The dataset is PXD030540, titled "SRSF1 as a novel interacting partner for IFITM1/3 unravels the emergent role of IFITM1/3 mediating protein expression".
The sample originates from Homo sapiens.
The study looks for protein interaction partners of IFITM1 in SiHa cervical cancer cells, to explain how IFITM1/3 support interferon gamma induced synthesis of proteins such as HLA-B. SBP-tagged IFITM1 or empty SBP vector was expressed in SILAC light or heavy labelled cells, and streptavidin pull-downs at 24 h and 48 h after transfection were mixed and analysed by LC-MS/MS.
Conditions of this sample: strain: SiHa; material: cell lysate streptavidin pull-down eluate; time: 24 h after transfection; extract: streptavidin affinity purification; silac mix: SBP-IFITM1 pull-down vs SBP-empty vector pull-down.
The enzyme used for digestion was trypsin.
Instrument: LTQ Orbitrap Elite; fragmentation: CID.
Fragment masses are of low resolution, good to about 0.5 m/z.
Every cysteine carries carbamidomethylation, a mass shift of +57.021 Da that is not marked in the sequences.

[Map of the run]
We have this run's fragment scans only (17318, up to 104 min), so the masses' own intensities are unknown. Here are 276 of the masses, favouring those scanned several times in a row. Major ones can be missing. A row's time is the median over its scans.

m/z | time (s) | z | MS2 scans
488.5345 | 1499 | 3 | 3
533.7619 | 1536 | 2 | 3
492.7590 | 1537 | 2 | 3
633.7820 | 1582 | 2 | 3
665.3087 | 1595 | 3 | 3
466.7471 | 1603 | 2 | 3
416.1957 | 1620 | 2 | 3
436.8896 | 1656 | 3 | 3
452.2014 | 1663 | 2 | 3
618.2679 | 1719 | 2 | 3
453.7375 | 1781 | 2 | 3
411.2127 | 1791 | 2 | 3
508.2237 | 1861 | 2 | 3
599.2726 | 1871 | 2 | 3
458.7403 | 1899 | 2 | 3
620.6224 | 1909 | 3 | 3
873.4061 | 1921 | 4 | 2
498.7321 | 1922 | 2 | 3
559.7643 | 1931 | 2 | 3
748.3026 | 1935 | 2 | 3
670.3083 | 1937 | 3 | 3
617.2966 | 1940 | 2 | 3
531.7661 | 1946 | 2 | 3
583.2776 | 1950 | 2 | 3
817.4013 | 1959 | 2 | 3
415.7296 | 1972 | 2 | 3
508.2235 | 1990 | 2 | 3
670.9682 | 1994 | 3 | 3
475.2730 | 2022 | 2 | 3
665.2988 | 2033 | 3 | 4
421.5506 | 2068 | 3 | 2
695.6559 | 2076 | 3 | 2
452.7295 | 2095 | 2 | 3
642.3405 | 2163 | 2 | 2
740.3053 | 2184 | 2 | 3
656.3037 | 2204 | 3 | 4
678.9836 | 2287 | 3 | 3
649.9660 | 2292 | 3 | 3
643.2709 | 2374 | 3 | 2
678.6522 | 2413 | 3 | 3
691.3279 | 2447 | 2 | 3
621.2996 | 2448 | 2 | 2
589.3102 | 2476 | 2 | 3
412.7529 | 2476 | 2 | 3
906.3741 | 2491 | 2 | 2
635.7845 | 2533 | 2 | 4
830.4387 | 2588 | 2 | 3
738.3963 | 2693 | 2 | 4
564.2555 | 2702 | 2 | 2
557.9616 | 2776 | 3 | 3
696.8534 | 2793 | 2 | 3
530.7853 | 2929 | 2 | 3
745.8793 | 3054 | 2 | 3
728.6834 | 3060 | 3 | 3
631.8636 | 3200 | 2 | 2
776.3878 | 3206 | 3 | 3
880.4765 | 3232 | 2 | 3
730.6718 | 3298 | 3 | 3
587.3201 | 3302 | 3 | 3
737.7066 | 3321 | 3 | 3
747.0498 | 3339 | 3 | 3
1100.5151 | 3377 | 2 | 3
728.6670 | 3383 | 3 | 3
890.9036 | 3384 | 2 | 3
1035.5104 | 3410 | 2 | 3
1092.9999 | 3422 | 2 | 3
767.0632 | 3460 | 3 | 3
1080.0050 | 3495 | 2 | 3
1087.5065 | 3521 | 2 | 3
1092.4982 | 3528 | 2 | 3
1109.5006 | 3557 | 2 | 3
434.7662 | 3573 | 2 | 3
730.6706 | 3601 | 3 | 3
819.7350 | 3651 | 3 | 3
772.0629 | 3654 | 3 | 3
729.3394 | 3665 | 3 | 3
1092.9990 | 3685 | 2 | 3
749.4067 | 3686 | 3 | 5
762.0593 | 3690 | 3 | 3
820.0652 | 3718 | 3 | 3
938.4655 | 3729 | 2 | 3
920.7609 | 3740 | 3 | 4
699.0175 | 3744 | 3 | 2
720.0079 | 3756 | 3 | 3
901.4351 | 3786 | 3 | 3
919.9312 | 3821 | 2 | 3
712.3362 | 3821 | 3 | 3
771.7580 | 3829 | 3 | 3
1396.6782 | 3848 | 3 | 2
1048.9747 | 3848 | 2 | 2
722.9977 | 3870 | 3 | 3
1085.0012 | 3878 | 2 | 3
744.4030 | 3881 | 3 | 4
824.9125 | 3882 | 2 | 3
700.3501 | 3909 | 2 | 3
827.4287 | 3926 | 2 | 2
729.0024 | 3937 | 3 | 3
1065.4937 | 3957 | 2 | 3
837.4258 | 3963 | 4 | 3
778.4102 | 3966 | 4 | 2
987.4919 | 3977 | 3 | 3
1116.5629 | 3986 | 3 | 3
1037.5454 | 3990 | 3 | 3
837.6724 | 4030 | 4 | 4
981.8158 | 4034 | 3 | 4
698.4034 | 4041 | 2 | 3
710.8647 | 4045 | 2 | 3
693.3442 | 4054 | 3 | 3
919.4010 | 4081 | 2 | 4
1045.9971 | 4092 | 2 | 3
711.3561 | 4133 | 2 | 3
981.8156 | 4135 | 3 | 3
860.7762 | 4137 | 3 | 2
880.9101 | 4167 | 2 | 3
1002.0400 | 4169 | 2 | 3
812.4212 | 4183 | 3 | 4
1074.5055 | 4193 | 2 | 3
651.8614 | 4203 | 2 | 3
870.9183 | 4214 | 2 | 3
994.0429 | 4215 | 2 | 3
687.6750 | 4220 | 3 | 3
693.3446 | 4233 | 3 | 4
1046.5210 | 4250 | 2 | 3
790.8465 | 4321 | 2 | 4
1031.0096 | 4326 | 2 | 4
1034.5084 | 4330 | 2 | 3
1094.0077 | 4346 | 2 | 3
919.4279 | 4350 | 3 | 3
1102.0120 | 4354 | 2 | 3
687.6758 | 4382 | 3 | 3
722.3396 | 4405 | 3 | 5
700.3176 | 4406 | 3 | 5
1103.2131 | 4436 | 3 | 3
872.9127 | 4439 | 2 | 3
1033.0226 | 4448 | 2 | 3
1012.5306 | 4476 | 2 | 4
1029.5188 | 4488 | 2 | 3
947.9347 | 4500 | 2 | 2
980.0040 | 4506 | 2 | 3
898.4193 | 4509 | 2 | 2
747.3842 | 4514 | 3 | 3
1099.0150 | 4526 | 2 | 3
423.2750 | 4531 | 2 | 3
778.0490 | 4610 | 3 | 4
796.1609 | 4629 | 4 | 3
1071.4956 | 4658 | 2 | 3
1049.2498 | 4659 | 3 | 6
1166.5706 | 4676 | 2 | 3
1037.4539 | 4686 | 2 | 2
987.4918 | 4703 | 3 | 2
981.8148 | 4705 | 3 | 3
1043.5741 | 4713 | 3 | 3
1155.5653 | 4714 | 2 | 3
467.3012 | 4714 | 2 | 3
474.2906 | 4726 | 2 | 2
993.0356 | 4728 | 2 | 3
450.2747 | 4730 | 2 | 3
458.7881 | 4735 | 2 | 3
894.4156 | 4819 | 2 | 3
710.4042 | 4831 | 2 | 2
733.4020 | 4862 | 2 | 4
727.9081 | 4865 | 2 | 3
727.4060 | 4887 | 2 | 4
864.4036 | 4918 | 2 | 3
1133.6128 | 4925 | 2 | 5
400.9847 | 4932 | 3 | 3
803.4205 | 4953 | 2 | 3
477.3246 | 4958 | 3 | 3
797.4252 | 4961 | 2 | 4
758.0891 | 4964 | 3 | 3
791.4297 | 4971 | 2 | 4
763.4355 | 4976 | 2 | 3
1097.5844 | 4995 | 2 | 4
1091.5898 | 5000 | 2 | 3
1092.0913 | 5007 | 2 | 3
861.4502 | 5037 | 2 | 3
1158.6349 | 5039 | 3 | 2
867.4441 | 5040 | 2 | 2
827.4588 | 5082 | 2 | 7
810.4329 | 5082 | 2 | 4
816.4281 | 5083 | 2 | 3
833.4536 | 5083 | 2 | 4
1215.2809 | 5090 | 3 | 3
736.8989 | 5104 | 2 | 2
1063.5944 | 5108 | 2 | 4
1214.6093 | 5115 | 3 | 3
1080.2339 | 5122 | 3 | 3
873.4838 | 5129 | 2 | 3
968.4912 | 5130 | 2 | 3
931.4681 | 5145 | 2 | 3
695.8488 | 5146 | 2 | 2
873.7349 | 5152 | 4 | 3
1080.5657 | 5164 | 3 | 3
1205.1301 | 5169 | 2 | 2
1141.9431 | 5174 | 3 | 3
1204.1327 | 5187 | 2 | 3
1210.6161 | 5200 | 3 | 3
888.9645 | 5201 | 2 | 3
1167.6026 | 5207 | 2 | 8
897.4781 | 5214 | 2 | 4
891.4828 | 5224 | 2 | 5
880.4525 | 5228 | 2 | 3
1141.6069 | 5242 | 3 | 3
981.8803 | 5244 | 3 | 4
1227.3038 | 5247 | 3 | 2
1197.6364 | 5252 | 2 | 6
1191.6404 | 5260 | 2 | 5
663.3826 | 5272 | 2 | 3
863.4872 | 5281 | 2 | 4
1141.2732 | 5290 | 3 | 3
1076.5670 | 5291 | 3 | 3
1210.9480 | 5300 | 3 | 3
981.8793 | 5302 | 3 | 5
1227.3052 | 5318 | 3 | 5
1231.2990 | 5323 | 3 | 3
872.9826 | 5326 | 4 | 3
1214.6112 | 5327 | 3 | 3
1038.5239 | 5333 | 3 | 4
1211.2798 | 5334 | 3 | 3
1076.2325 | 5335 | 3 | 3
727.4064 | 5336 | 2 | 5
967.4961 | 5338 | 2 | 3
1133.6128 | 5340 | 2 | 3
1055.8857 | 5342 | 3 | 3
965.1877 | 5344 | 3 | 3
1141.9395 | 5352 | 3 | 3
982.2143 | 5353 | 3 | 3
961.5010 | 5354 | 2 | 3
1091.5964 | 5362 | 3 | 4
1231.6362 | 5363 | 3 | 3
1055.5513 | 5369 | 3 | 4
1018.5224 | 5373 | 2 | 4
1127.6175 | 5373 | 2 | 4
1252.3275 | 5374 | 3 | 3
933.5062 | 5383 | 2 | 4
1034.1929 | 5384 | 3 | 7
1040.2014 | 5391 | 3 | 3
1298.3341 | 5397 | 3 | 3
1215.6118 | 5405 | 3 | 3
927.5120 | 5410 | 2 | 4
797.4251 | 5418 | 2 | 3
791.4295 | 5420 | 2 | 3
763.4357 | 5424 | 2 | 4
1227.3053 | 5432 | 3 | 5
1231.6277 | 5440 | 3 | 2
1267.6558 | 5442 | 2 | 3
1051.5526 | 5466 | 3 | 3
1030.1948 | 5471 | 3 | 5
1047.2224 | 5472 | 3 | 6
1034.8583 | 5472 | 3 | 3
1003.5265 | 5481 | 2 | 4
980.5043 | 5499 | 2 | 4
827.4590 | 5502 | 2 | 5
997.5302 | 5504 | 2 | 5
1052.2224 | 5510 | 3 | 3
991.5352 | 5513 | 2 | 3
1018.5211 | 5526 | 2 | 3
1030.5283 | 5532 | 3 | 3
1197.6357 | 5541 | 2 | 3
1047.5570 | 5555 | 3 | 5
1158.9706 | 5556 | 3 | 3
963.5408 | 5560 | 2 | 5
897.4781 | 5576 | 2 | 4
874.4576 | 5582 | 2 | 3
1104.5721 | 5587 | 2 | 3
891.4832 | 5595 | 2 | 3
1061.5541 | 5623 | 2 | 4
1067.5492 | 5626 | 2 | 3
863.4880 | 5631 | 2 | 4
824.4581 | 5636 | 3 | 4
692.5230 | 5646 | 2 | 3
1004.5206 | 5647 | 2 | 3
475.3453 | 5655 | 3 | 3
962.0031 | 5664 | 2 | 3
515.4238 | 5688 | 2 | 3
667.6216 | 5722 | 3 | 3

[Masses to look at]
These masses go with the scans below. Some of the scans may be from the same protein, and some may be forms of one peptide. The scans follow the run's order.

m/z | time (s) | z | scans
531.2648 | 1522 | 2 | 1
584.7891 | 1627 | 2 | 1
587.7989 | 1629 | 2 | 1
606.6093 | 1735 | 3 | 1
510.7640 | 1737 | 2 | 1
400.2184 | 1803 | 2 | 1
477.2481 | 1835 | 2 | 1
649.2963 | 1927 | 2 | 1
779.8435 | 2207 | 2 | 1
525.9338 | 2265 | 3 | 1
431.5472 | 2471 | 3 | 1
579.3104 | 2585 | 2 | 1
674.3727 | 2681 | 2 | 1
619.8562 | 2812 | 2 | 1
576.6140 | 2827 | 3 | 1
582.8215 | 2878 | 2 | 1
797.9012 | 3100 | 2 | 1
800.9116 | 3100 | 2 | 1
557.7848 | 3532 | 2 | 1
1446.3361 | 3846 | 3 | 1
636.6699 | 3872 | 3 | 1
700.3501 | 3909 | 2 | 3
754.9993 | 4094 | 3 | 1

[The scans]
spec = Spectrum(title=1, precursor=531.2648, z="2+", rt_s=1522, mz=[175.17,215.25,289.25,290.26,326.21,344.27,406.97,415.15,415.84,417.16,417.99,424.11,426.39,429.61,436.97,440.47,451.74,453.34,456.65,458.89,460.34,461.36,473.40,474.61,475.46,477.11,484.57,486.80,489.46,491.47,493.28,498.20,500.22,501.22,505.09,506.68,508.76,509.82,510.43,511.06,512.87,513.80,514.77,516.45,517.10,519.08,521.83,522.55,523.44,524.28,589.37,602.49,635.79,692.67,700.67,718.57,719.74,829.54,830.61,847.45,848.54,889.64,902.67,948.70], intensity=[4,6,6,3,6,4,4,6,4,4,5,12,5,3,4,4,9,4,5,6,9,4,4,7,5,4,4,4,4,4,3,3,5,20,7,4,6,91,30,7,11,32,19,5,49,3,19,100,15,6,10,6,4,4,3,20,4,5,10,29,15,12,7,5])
Proposed peptides:
1. LTEEEK(carb)NR - 85%
Peak assignments: y1 (175.17); b2 (215.25); y2 (289.25); b3-H2O (326.21); b3 (344.27); y3 (460.34); y3 isotope (461.36); b4 (473.40); parent-H2O(2+) (522.55); y4 (589.37); y5 (718.57); y5 isotope (719.74); y6-H2O (829.54); y6 (847.45); y6 isotope (848.54)

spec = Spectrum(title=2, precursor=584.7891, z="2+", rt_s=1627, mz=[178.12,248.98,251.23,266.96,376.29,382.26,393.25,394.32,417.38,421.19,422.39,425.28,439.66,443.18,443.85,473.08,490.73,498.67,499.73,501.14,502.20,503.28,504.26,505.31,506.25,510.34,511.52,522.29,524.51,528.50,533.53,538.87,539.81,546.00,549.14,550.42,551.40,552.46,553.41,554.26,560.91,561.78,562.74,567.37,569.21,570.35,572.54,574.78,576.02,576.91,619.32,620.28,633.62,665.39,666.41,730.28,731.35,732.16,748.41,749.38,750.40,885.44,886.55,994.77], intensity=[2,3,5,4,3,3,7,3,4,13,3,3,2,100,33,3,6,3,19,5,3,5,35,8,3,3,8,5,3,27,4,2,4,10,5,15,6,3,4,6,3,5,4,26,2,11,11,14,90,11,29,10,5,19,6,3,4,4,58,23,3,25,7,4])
Proposed peptides:
1. LGIHEDSQNR - 99%
Peak assignments: a4 (393.25); y3 (417.38); b4 (421.19); b4 isotope (422.39); y7(2+) (443.18); y8(2+) (499.73); y4 (504.26); y4 isotope (505.31); y9(2+) (528.50); b5 (550.42); b5 isotope (551.40); parent-H2O(2+) (576.02); y5 (619.32); y5 isotope (620.28); b6 (665.39); b6 isotope (666.41); y6-H2O (730.28); y6-NH3 (731.35); y6 (748.41); y6 isotope (749.38); y7 (885.44); y7 isotope (886.55)

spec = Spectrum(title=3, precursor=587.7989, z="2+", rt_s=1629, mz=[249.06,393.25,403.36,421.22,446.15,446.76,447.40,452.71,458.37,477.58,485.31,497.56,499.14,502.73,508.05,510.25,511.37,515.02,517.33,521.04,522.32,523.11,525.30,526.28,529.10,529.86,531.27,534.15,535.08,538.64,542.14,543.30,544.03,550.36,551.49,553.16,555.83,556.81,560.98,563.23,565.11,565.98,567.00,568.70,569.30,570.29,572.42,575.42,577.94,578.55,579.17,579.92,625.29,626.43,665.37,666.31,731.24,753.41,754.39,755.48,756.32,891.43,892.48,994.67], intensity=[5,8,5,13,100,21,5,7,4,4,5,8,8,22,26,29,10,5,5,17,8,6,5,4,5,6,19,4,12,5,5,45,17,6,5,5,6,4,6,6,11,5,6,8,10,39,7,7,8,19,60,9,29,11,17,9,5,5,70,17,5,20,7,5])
Against scan 2, the neutral mass is about 6.02 Da heavier. Shared peaks include scan 2's b4, b5 and b6. Shifted by that mass, divided by the ion's charge: that scan's y4 to 510.25, y5 to 625.29, y6 to 754.39, y7 to 891.43, y7(2+) to 446.15.
Proposed peptides:
1. LGIHEDSQNR(+6) - 99%
Peak assignments: a4 (393.25); b4-H2O (403.36); b4 (421.22); y7(2+) (446.15); y8(2+) (502.73); y4 (510.25); y4 isotope (511.37); a5 or y9-H2O(2+) (522.32); y9(2+) (531.27); b5 (550.36); parent-H2O(2+) (579.17); y5 (625.29); y5 isotope (626.43); b6 (665.37); b6 isotope (666.31); y6 (754.39); y6 isotope (755.48); y7 (891.43); y7 isotope (892.48)

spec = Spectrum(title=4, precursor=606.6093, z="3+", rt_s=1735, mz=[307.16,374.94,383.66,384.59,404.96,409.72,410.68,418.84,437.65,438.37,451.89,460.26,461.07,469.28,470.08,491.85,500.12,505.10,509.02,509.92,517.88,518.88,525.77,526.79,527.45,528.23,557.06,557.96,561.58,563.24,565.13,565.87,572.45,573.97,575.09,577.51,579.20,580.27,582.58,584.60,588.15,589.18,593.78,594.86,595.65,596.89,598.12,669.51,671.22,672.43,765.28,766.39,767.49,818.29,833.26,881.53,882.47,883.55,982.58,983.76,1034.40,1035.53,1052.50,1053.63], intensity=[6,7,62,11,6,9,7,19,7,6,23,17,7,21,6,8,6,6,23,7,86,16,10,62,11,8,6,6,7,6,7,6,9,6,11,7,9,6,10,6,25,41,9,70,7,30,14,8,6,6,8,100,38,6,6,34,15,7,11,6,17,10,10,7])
Proposed peptides:
1. EHHNGNFTDPSSVNEK(+6) - 99%
Peak assignments: b7(2+) (418.84); b8-H2O(2+) (460.26); b8(2+) (469.28); y9(2+) (491.85); b9-H2O(2+) or y14(3+) (517.88); b9(2+) (526.79); b5 or b10(2+) (575.09); y5 (582.58); y6 (669.51); y7 (766.39); y7 isotope (767.49); y8 (881.53); y8 isotope (882.47); y9 (982.58); y9 isotope (983.76); b9-H2O (1034.40); b9-H2O isotope (1035.53); b9 (1052.50); b9 isotope (1053.63)

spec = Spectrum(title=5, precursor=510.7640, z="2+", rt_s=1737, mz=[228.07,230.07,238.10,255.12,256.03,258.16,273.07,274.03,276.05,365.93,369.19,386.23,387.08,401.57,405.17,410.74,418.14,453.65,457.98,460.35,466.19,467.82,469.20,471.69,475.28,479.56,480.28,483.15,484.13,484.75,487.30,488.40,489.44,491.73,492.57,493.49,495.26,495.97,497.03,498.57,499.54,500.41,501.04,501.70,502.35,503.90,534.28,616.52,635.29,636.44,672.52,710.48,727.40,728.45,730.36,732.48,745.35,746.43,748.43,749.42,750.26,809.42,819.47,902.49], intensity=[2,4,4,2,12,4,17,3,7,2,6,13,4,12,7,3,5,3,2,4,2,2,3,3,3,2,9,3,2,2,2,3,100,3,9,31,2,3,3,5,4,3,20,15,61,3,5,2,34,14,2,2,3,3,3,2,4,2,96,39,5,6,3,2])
Proposed peptides:
1. TK(carb)LTEEEK - 90%
Peak assignments: b2-H2O (255.12); b2-NH3 (256.03); y2-H2O (258.16); b2 (273.07); y2 (276.05); b3-NH3 (369.19); b3 (386.23); y3 (405.17); b4-H2O (469.20); b4 (487.30); parent-H2O(2+) (501.70); y4 (534.28); y5 (635.29); y5 isotope (636.44); b6-H2O (727.40); y6-H2O (730.36); b6 (745.35); b6 isotope (746.43); y6 (748.43); y6 isotope (749.42)

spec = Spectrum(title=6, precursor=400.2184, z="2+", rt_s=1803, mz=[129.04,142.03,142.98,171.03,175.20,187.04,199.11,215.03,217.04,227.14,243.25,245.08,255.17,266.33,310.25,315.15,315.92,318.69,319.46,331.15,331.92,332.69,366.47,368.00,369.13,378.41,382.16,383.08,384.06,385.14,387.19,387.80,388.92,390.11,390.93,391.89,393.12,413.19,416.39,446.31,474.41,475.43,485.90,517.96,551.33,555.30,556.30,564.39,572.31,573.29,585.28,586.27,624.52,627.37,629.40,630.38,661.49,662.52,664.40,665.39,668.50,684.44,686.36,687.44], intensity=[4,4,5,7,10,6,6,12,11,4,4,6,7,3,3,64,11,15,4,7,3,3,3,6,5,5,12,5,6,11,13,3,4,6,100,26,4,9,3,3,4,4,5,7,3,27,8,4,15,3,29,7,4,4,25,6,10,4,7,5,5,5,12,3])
Proposed peptides:
1. ITGDPYK(+6) - 90%
Peak assignments: a2 (187.04); b2 (215.03); b4 (387.19); parent-H2O(2+) (390.93); y3 (413.19); y5 (585.28); y5 isotope (586.27); y6 (686.36); y6 isotope (687.44)

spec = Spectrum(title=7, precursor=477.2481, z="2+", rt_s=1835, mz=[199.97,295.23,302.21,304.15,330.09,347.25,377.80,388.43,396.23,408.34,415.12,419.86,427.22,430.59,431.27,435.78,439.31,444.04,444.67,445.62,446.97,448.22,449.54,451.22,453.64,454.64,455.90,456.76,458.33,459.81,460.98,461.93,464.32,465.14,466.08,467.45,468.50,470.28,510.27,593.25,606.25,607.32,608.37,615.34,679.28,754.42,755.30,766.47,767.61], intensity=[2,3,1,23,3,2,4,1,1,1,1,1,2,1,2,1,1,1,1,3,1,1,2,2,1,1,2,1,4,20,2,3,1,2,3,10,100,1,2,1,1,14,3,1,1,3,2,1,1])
Proposed peptides:
1. QAFPNTNR(+6) - 98%
Peak assignments: y2 (295.23); y5(2+) (304.15); b3-NH3 (330.09); b3 (347.25); y6(2+) (377.80); parent-H2O(2+) (468.50); y5 (607.32); y5 isotope (608.37); y6 (754.42)

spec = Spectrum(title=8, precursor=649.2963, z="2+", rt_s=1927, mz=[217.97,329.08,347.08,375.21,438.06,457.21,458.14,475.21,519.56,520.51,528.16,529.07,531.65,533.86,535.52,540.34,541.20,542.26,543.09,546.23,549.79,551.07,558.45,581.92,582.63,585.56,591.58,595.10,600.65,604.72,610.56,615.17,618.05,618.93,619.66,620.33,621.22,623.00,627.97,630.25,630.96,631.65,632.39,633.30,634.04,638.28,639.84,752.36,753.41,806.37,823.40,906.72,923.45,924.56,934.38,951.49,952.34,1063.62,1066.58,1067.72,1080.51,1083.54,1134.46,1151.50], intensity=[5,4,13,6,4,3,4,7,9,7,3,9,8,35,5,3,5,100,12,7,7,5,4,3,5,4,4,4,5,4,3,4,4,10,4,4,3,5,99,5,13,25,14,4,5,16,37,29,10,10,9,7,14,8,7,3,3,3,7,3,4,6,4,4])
Proposed peptides:
1. DVCK(carb)NYQEAK - 90%
Peak assignments: y3-H2O (329.08); a3 or y3 (347.08); b3 (375.21); y4-H2O (457.21); y4-NH3 (458.14); y4 (475.21); b4-H2O (528.16); b4-NH3 (529.07); y8(2+) (542.26); b4 (546.23); y5-H2O (620.33); y5 (638.28); parent-H2O(2+) (639.84); y6 (752.36); y6 isotope (753.41); b6-NH3 (806.37); b6 (823.40); y7 (923.45); y7 isotope (924.56); b7-NH3 (934.38); b7 (951.49); b8 (1080.51); y8 (1083.54); b9-NH3 (1134.46); b9 (1151.50)

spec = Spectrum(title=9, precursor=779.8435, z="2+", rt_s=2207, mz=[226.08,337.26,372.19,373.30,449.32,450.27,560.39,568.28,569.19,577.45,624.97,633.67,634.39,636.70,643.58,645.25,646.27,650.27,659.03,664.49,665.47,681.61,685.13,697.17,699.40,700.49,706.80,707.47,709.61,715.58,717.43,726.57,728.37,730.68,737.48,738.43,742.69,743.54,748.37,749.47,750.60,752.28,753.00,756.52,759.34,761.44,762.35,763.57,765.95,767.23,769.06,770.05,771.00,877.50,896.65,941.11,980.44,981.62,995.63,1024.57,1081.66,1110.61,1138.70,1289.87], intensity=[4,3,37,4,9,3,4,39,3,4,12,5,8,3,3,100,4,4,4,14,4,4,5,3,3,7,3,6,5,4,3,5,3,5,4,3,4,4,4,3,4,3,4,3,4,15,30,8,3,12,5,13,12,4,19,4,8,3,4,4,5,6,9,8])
Proposed peptides:
1. YEQGTGCWQGPNR(+6) - 80%
Peak assignments: y4 (449.32); y5-NH3 (560.39); y5 (577.45); y11-H2O(2+) (624.97); y8 (980.44); y8 isotope (981.62); y9 (1081.66); b9 (1110.61); y10 (1138.70)

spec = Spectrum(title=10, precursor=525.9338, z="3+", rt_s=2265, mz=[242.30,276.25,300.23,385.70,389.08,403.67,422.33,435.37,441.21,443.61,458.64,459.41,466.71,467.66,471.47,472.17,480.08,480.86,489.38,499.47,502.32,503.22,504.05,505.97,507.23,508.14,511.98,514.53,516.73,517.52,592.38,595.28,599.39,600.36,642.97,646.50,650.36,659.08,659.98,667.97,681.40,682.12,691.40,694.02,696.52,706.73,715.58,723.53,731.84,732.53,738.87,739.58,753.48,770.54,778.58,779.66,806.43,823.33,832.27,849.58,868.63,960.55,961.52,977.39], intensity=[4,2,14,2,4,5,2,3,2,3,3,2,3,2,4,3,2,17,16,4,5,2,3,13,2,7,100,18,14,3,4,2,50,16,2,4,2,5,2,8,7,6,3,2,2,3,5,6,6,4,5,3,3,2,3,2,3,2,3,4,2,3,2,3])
Proposed peptides:
1. LKECCDK(carb)PLLEK - 90%
Peak assignments: b2 (242.30); y2 (276.25); y5(2+) (300.23); b6(2+) (403.67); b7(2+) (489.38); y4 (502.32); y4 isotope (503.22); y8-H2O(2+) (514.53); y5 (599.39); y5 isotope (600.36); y10(2+) (667.97); b5 (691.40); y11(2+) (731.84); y6 (770.54); b6 (806.43); b7 (977.39)

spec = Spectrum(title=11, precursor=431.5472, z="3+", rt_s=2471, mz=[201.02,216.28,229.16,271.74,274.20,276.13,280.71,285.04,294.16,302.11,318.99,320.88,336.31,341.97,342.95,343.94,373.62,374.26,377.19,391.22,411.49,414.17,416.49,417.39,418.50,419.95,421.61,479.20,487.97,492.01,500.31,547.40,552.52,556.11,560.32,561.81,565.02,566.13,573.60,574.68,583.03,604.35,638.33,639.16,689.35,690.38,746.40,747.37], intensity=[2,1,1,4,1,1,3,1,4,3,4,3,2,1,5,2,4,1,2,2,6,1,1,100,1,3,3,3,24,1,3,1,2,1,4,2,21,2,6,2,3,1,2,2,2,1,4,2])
Proposed peptides:
1. FK(carb)DLGEEHFK - 85%
Peak assignments: y4(2+) (280.71); y2 (294.16); y6(2+) (373.62); y8(2+) (487.97); b8(2+) (500.31); y4 (560.32); b9-H2O(2+) or y9-NH3(2+) (565.02); y5 (689.35); y6 (746.40); y6 isotope (747.37)

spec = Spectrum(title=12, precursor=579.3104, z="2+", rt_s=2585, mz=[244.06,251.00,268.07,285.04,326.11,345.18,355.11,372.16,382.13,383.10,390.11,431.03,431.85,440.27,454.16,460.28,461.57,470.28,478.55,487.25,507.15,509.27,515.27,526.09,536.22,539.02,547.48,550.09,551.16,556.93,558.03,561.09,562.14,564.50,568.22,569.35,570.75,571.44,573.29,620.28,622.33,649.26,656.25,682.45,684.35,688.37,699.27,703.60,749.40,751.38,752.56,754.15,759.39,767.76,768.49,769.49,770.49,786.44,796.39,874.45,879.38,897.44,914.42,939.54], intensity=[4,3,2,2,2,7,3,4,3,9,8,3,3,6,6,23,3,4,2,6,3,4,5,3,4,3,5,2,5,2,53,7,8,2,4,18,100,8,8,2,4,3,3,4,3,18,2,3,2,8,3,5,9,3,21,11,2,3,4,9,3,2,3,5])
Proposed peptides:
1. AM(ox)K(carb)PWIQPK - 90%
Peak assignments: b3 (390.11); b4 (487.25); parent-H2O(2+) (570.75); b5-NH3 (656.25); y6-NH3 (751.38); y6-NH3 isotope (752.56); y6 (768.49); y6 isotope (769.49); b6 (786.44); b7-NH3 (897.44); b7 (914.42); y7 (939.54)

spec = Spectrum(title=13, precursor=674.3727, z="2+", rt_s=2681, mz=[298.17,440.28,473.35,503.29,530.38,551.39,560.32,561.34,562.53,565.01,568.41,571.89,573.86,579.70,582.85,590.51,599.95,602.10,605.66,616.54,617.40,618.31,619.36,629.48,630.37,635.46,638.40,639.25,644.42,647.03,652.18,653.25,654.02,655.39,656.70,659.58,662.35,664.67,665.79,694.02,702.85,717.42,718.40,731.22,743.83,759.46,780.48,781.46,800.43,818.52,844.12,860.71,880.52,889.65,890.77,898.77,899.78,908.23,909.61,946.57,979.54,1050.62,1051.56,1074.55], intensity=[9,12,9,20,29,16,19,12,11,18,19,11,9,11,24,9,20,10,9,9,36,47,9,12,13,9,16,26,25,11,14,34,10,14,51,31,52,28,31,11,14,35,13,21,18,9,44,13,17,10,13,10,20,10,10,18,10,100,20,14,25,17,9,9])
Proposed peptides:
1. ALIAAQYSGAQVR - 99%
Peak assignments: b3 (298.17); b5 (440.28); y4 (473.35); y5 (530.38); b6-NH3 (551.39); b6 (568.41); y6 (617.40); parent-H2O(2+) (665.79); y7 (780.48); y7 isotope (781.46); b8-H2O (800.43); b8 (818.52); b10 (946.57); y9 (979.54); y10 (1050.62); y10 isotope (1051.56); b11 (1074.55)

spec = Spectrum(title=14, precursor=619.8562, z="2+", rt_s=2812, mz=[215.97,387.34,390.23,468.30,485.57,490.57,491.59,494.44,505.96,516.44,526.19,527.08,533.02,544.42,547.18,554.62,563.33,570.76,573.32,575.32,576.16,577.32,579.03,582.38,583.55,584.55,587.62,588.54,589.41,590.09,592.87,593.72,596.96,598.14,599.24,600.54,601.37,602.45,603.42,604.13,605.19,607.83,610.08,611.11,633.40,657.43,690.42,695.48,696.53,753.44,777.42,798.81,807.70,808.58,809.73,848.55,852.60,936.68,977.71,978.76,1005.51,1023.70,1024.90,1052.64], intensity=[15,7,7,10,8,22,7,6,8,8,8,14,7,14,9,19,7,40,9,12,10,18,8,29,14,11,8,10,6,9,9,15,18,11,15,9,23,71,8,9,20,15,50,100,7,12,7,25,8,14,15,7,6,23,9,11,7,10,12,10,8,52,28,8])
Proposed peptides:
1. SQSQLLNTLTK(+6) - 99%
Peak assignments: y4 (468.30); b5 (544.42); y5 (582.38); y5 isotope (583.55); parent-H2O(2+) (611.11); b6 (657.43); y6 (695.48); y6 isotope (696.53); b7-H2O (753.44); y7 (808.58); y7 isotope (809.73); y8 (936.68); y9-H2O (1005.51); y9 (1023.70); y9 isotope (1024.90)

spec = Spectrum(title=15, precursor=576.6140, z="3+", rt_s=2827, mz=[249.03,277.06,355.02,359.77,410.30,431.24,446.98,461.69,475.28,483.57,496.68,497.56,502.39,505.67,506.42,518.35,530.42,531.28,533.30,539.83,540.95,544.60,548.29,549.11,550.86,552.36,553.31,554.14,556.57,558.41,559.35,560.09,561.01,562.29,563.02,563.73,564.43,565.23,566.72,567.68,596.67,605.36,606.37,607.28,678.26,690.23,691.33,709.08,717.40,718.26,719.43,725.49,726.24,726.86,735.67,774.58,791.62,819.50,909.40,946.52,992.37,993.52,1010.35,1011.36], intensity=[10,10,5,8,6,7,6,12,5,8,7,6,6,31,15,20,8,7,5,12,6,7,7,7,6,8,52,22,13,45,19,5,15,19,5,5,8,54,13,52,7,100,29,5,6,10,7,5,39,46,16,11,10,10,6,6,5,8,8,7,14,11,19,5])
Proposed peptides:
1. YICDNQDTISSK(carb)LK - 90%
Peak assignments: a2 (249.03); b2 (277.06); y6(2+) (359.77); y7(2+) (410.30); y3 (431.24); b8(2+) (505.67); y4 (518.35); b4 (552.36); b9-H2O(2+) (553.31); b9(2+) (562.29); y5 (605.36); y5 isotope (606.37); y12-H2O(2+) (717.40); y6 (718.26); y6 isotope (719.43); b13(2+) (791.62); y7 (819.50); b7 (909.40); b8-H2O (992.37); b8-H2O isotope (993.52); b8 (1010.35); b8 isotope (1011.36)

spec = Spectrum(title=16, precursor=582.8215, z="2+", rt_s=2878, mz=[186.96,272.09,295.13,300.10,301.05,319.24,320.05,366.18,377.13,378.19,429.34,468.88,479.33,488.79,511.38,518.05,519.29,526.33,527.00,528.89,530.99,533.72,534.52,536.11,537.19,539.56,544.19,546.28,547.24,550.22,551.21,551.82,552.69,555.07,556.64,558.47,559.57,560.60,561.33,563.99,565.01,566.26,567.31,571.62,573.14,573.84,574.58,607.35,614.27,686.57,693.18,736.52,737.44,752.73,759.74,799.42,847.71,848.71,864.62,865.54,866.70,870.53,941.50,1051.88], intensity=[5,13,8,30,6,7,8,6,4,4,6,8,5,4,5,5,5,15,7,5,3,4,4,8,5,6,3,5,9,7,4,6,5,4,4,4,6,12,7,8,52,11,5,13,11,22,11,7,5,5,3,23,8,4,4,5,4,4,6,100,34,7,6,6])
Proposed peptides:
1. LWEEQLAAAK(+6) - 99%
Peak assignments: a2 (272.09); y3 (295.13); b2 (300.10); y4 (366.18); b3 (429.34); y5 (479.33); y9(2+) (526.33); b4 (558.47); parent-H2O(2+) (573.84); y6 (607.35); y7 (736.52); y7 isotope (737.44); b6 (799.42); y8 (865.54); y8 isotope (866.70); b7 (870.53); b8 (941.50)

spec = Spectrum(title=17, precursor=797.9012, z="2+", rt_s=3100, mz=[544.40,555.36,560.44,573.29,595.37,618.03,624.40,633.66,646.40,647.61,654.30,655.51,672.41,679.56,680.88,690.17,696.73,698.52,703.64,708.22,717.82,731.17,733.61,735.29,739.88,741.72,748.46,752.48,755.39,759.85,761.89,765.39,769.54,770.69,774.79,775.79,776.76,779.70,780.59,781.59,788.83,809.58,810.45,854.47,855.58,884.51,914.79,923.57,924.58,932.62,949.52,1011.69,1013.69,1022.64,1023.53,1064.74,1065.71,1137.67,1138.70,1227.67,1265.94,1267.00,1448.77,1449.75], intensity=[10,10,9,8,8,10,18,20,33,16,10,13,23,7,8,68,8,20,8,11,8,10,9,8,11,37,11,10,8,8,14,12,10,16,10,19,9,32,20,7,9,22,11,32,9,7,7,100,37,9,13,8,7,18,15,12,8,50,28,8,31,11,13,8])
Proposed peptides:
1. SEIQDVNYSLEAVK - 99%
Peak assignments: b5-H2O (555.36); b5 (573.29); y11(2+) (633.66); y6 (646.40); b6-H2O (654.30); b6 (672.41); y12(2+) (690.17); parent-H2O(2+) (788.83); y7 (809.58); y7 isotope (810.45); y8 (923.57); y8 isotope (924.58); b8 (949.52); y9 (1022.64); y10 (1137.67); y10 isotope (1138.70); y11 (1265.94); y11 isotope (1267.00); b13 (1448.77); b13 isotope (1449.75)

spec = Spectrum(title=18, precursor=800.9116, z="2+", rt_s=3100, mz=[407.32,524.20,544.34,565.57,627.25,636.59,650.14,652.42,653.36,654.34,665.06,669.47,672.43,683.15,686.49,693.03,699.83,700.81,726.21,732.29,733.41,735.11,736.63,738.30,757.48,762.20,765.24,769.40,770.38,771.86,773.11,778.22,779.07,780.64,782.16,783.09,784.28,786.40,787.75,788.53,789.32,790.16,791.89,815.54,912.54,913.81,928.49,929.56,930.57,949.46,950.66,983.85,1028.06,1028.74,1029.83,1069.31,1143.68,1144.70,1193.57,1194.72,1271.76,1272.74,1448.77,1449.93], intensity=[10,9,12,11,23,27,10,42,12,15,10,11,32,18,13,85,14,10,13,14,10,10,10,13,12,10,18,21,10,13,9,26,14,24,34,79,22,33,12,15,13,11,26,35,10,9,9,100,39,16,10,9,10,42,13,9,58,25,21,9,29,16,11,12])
Relative to scan 17, the neutral mass is about 6.02 Da heavier. Shared peaks include that scan's b6, b8 and b13. Shifted by that mass: scan 17's y6 to 652.42, y7 to 815.54, y8 to 929.56, y9 to 1028.74, y10 to 1143.68.
Proposed peptides:
1. SEIQDVNYSLEAVK(+6) - 99%
Peak assignments: y5 (565.57); y11(2+) (636.59); y6 (652.42); y6 isotope (653.36); b6-H2O (654.34); b6 (672.43); y12(2+) (693.03); y13(2+) (757.48); b7-NH3 (769.40); b7-NH3 isotope (770.38); b7 (786.40); parent-H2O(2+) (791.89); y7 (815.54); y8-NH3 (912.54); y8 (929.56); y8 isotope (930.57); b8 (949.46); y9 (1028.74); y9 isotope (1029.83); y10 (1143.68); y10 isotope (1144.70); y11 (1271.76); y11 isotope (1272.74); b13 (1448.77); b13 isotope (1449.93)

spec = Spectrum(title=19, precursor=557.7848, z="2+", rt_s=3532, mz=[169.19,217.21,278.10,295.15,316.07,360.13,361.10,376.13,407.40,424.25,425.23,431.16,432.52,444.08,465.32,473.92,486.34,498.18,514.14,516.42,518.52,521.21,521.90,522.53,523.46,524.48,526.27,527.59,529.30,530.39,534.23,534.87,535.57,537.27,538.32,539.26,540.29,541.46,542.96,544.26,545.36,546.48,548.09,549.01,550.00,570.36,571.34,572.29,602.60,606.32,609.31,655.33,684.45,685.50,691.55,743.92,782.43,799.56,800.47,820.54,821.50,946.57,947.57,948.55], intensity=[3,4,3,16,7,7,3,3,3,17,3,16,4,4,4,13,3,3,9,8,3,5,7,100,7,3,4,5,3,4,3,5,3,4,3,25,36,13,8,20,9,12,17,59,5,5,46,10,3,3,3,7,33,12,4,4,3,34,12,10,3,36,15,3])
Proposed peptides:
1. APFDLFENR(+6) - 99%
Peak assignments: b2 (169.19); y2 (295.15); b3 (316.07); y3 (424.25); y3 isotope (425.23); b4 (431.16); y7(2+) (473.92); a5 (516.42); y8(2+) (522.53); b5-H2O (526.27); b5 (544.26); b5 isotope (545.36); parent-H2O(2+) (549.01); y4 (571.34); y4 isotope (572.29); y5 (684.45); y5 isotope (685.50); b6 (691.55); y6-NH3 (782.43); y6 (799.56); y6 isotope (800.47); b7 (820.54); b7 isotope (821.50); y7 (946.57); y7 isotope (947.57)

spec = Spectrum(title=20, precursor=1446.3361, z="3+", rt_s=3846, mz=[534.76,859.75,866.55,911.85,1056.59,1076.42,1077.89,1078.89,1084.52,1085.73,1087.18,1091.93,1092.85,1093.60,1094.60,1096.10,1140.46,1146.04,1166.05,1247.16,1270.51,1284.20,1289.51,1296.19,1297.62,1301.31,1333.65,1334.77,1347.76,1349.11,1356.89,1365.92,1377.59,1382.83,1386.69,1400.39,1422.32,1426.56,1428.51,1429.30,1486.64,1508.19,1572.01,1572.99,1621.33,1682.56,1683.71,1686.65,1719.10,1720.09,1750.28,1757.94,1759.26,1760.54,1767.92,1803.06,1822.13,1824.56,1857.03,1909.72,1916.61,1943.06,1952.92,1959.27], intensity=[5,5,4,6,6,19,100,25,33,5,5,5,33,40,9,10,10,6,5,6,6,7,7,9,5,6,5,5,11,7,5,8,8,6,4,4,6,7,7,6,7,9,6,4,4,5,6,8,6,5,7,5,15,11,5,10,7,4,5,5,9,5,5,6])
Proposed peptides:
1. KLPGSDSENEELLNGHASDSENEDVGKHPASDSEIEELQK via the M+3 peak - 40%
Peak assignments: b31-H2O(3+) (1076.42); y30(3+) (1093.60); b27(2+) (1426.56); y32(2+) (1760.54)

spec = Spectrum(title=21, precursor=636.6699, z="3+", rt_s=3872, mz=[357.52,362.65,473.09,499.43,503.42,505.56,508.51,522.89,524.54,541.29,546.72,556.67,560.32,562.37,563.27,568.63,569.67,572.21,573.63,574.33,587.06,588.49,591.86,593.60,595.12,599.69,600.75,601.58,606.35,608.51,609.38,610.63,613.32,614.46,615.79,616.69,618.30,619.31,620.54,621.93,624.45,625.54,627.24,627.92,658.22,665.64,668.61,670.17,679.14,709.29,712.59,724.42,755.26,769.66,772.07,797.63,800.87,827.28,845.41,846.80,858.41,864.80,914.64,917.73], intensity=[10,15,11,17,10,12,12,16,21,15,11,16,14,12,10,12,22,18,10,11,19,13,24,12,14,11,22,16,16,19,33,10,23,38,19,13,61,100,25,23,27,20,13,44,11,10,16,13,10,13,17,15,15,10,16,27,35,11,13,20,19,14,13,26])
Proposed peptides:
1. LHNFLVEEEDLFLQR(+6) - 90%
Peak assignments: b9(2+) (556.67); y4 (569.67); b6 (724.42); y6 (797.63); b13(2+) (800.87); b14(2+) (864.80)

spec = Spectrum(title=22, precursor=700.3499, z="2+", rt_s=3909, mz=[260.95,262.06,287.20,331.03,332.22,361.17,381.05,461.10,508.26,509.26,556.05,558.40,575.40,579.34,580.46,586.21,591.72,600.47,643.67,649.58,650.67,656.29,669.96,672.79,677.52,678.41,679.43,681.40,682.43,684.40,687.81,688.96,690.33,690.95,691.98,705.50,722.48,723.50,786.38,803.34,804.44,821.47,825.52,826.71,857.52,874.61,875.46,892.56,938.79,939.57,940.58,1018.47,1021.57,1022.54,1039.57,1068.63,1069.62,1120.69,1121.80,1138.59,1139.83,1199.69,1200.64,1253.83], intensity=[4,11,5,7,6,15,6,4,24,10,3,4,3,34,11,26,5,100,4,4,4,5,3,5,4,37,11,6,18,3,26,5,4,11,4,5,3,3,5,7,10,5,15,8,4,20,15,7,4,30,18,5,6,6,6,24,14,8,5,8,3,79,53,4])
Proposed peptides:
1. TVMENFVAFVDK - 99%
Peak assignments: y2 (262.06); b3 (332.22); y3 (361.17); y4 (508.26); y4 isotope (509.26); b5-NH3 (558.40); b5 (575.40); y5 (579.34); y5 isotope (580.46); y10(2+) (600.47); y6 (678.41); y6 isotope (679.43); b6 (722.48); b7-H2O (803.34); b7-NH3 (804.44); b7 (821.47); y7 (825.52); y7 isotope (826.71); b8 (892.56); y8 (939.57); y8 isotope (940.58); b9-H2O (1021.57); b9 (1039.57); y9 (1068.63); y9 isotope (1069.62); b10-H2O (1120.69); b10-H2O isotope (1121.80); b10 (1138.59); y10 (1199.69); y10 isotope (1200.64)

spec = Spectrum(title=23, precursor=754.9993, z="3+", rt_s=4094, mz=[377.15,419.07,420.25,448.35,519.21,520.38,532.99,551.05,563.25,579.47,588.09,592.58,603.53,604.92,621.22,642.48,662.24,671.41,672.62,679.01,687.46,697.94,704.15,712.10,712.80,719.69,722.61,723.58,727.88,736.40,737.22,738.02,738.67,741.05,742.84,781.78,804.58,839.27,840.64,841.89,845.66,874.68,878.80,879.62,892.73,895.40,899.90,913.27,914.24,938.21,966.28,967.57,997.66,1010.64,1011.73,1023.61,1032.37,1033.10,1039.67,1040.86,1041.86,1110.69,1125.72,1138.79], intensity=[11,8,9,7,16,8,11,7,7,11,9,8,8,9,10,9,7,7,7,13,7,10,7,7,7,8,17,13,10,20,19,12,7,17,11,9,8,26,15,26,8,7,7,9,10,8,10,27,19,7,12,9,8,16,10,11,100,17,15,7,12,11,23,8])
Compared with scan 22, the neutral mass is about 863.29 Da heavier. The peaks in common include that scan's b8, b9 and b10. Moved by the same mass, divided by the ion's charge: scan 22's y2 to 1125.72 (y9 here), y10(2+) to 1032.37 (y17(2+) here).
Proposed peptides:
1. TVMENFVAFVDK(carb)CCAADDK - 90%
Peak assignments: y3 (377.15); y4 (448.35); y5 (519.21); y9(2+) (563.25); b12-H2O(2+) (704.15); b7-NH3 (804.58); y7 (839.27); b8-H2O (874.68); b8 (892.73); y8 (1010.64); y8 isotope (1011.73); y17(2+) (1032.37); b9 (1039.67); b9 isotope (1040.86); y9 (1125.72); b10 (1138.79)

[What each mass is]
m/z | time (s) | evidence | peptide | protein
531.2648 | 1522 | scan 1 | LTEEEK(carb)NR | CSN1S2 of Bos taurus, a contaminant
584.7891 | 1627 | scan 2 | LGIHEDSQNR | HSP90AA1
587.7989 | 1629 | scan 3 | LGIHEDSQNR(+6) | HSP90AA1
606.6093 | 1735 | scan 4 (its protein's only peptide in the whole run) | EHHNGNFTDPSSVNEK(+6) | VMP1 (rests on one peptide)
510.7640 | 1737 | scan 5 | TK(carb)LTEEEK | CSN1S2 of Bos taurus, a contaminant
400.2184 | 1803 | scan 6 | ITGDPYK(+6) | FUBP1
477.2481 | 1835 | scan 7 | QAFPNTNR(+6) | EEF1G
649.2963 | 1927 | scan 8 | DVCK(carb)NYQEAK | ALB of Bos taurus, a contaminant
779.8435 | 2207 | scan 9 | YEQGTGCWQGPNR(+6) (uncertain) | PRKCSH, if the peptide is right
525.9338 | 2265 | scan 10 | LKECCDK(carb)PLLEK | ALB of Bos taurus, a contaminant
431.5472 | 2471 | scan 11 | FK(carb)DLGEEHFK | ALB of Bos taurus, a contaminant
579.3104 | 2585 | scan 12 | AM(ox)K(carb)PWIQPK | CSN1S2 of Bos taurus, a contaminant
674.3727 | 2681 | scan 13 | ALIAAQYSGAQVR | EEF1G
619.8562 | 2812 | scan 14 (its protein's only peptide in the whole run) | SQSQLLNTLTK(+6) | UTP25 (rests on one peptide)
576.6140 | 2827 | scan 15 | YICDNQDTISSK(carb)LK | ALB of Bos taurus, a contaminant
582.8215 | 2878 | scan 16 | LWEEQLAAAK(+6) | PRKCSH
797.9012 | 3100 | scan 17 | SEIQDVNYSLEAVK | TRIM4
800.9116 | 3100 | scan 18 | SEIQDVNYSLEAVK(+6) | TRIM4
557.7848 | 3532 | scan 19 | APFDLFENR(+6) | HSP90AA1
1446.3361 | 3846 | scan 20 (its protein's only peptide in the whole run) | KLPGSDSENEELLNGHASDSENEDVGKHPASDSEIEELQK via the M+3 peak (only a guess) | IWS1, if the peptide is right (rests on one peptide)
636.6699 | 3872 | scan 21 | LHNFLVEEEDLFLQR(+6) | TRIM4
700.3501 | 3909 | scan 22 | TVMENFVAFVDK | ALB of Bos taurus, a contaminant
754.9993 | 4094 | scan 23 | TVMENFVAFVDK(carb)CCAADDK | ALB of Bos taurus, a contaminant

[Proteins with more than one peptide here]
- Scans 1, 5 and 12: 3 peptides of Alpha-S2-casein (CSN1S2, P02663, Bos taurus), a common contaminant. These scans cover residues 166-175 and 204-212 of its 222 residues.
- Scans 2, 3 and 19: 2 peptides of Heat shock protein HSP 90-alpha (HSP90AA1, P07900). These scans cover residues 347-355 and 447-456 of its 732 residues.
- Scans 7 and 13: 2 peptides of Elongation factor 1-gamma (EEF1G, P26641). These scans cover residues 18-30 and 182-189 of its 437 residues.
- Scans 8, 10, 11, 15, 22 and 23: 6 peptides of Albumin (ALB, P02769, Bos taurus), a common contaminant. These scans cover residues 35-44, 286-309, 337-346 and 569-587 of its 607 residues.
- Scans 17, 18 and 21: 2 peptides of E3 ubiquitin-protein ligase TRIM4 (TRIM4, Q9C037). These scans cover residues 206-220 and 275-288 of its 500 residues.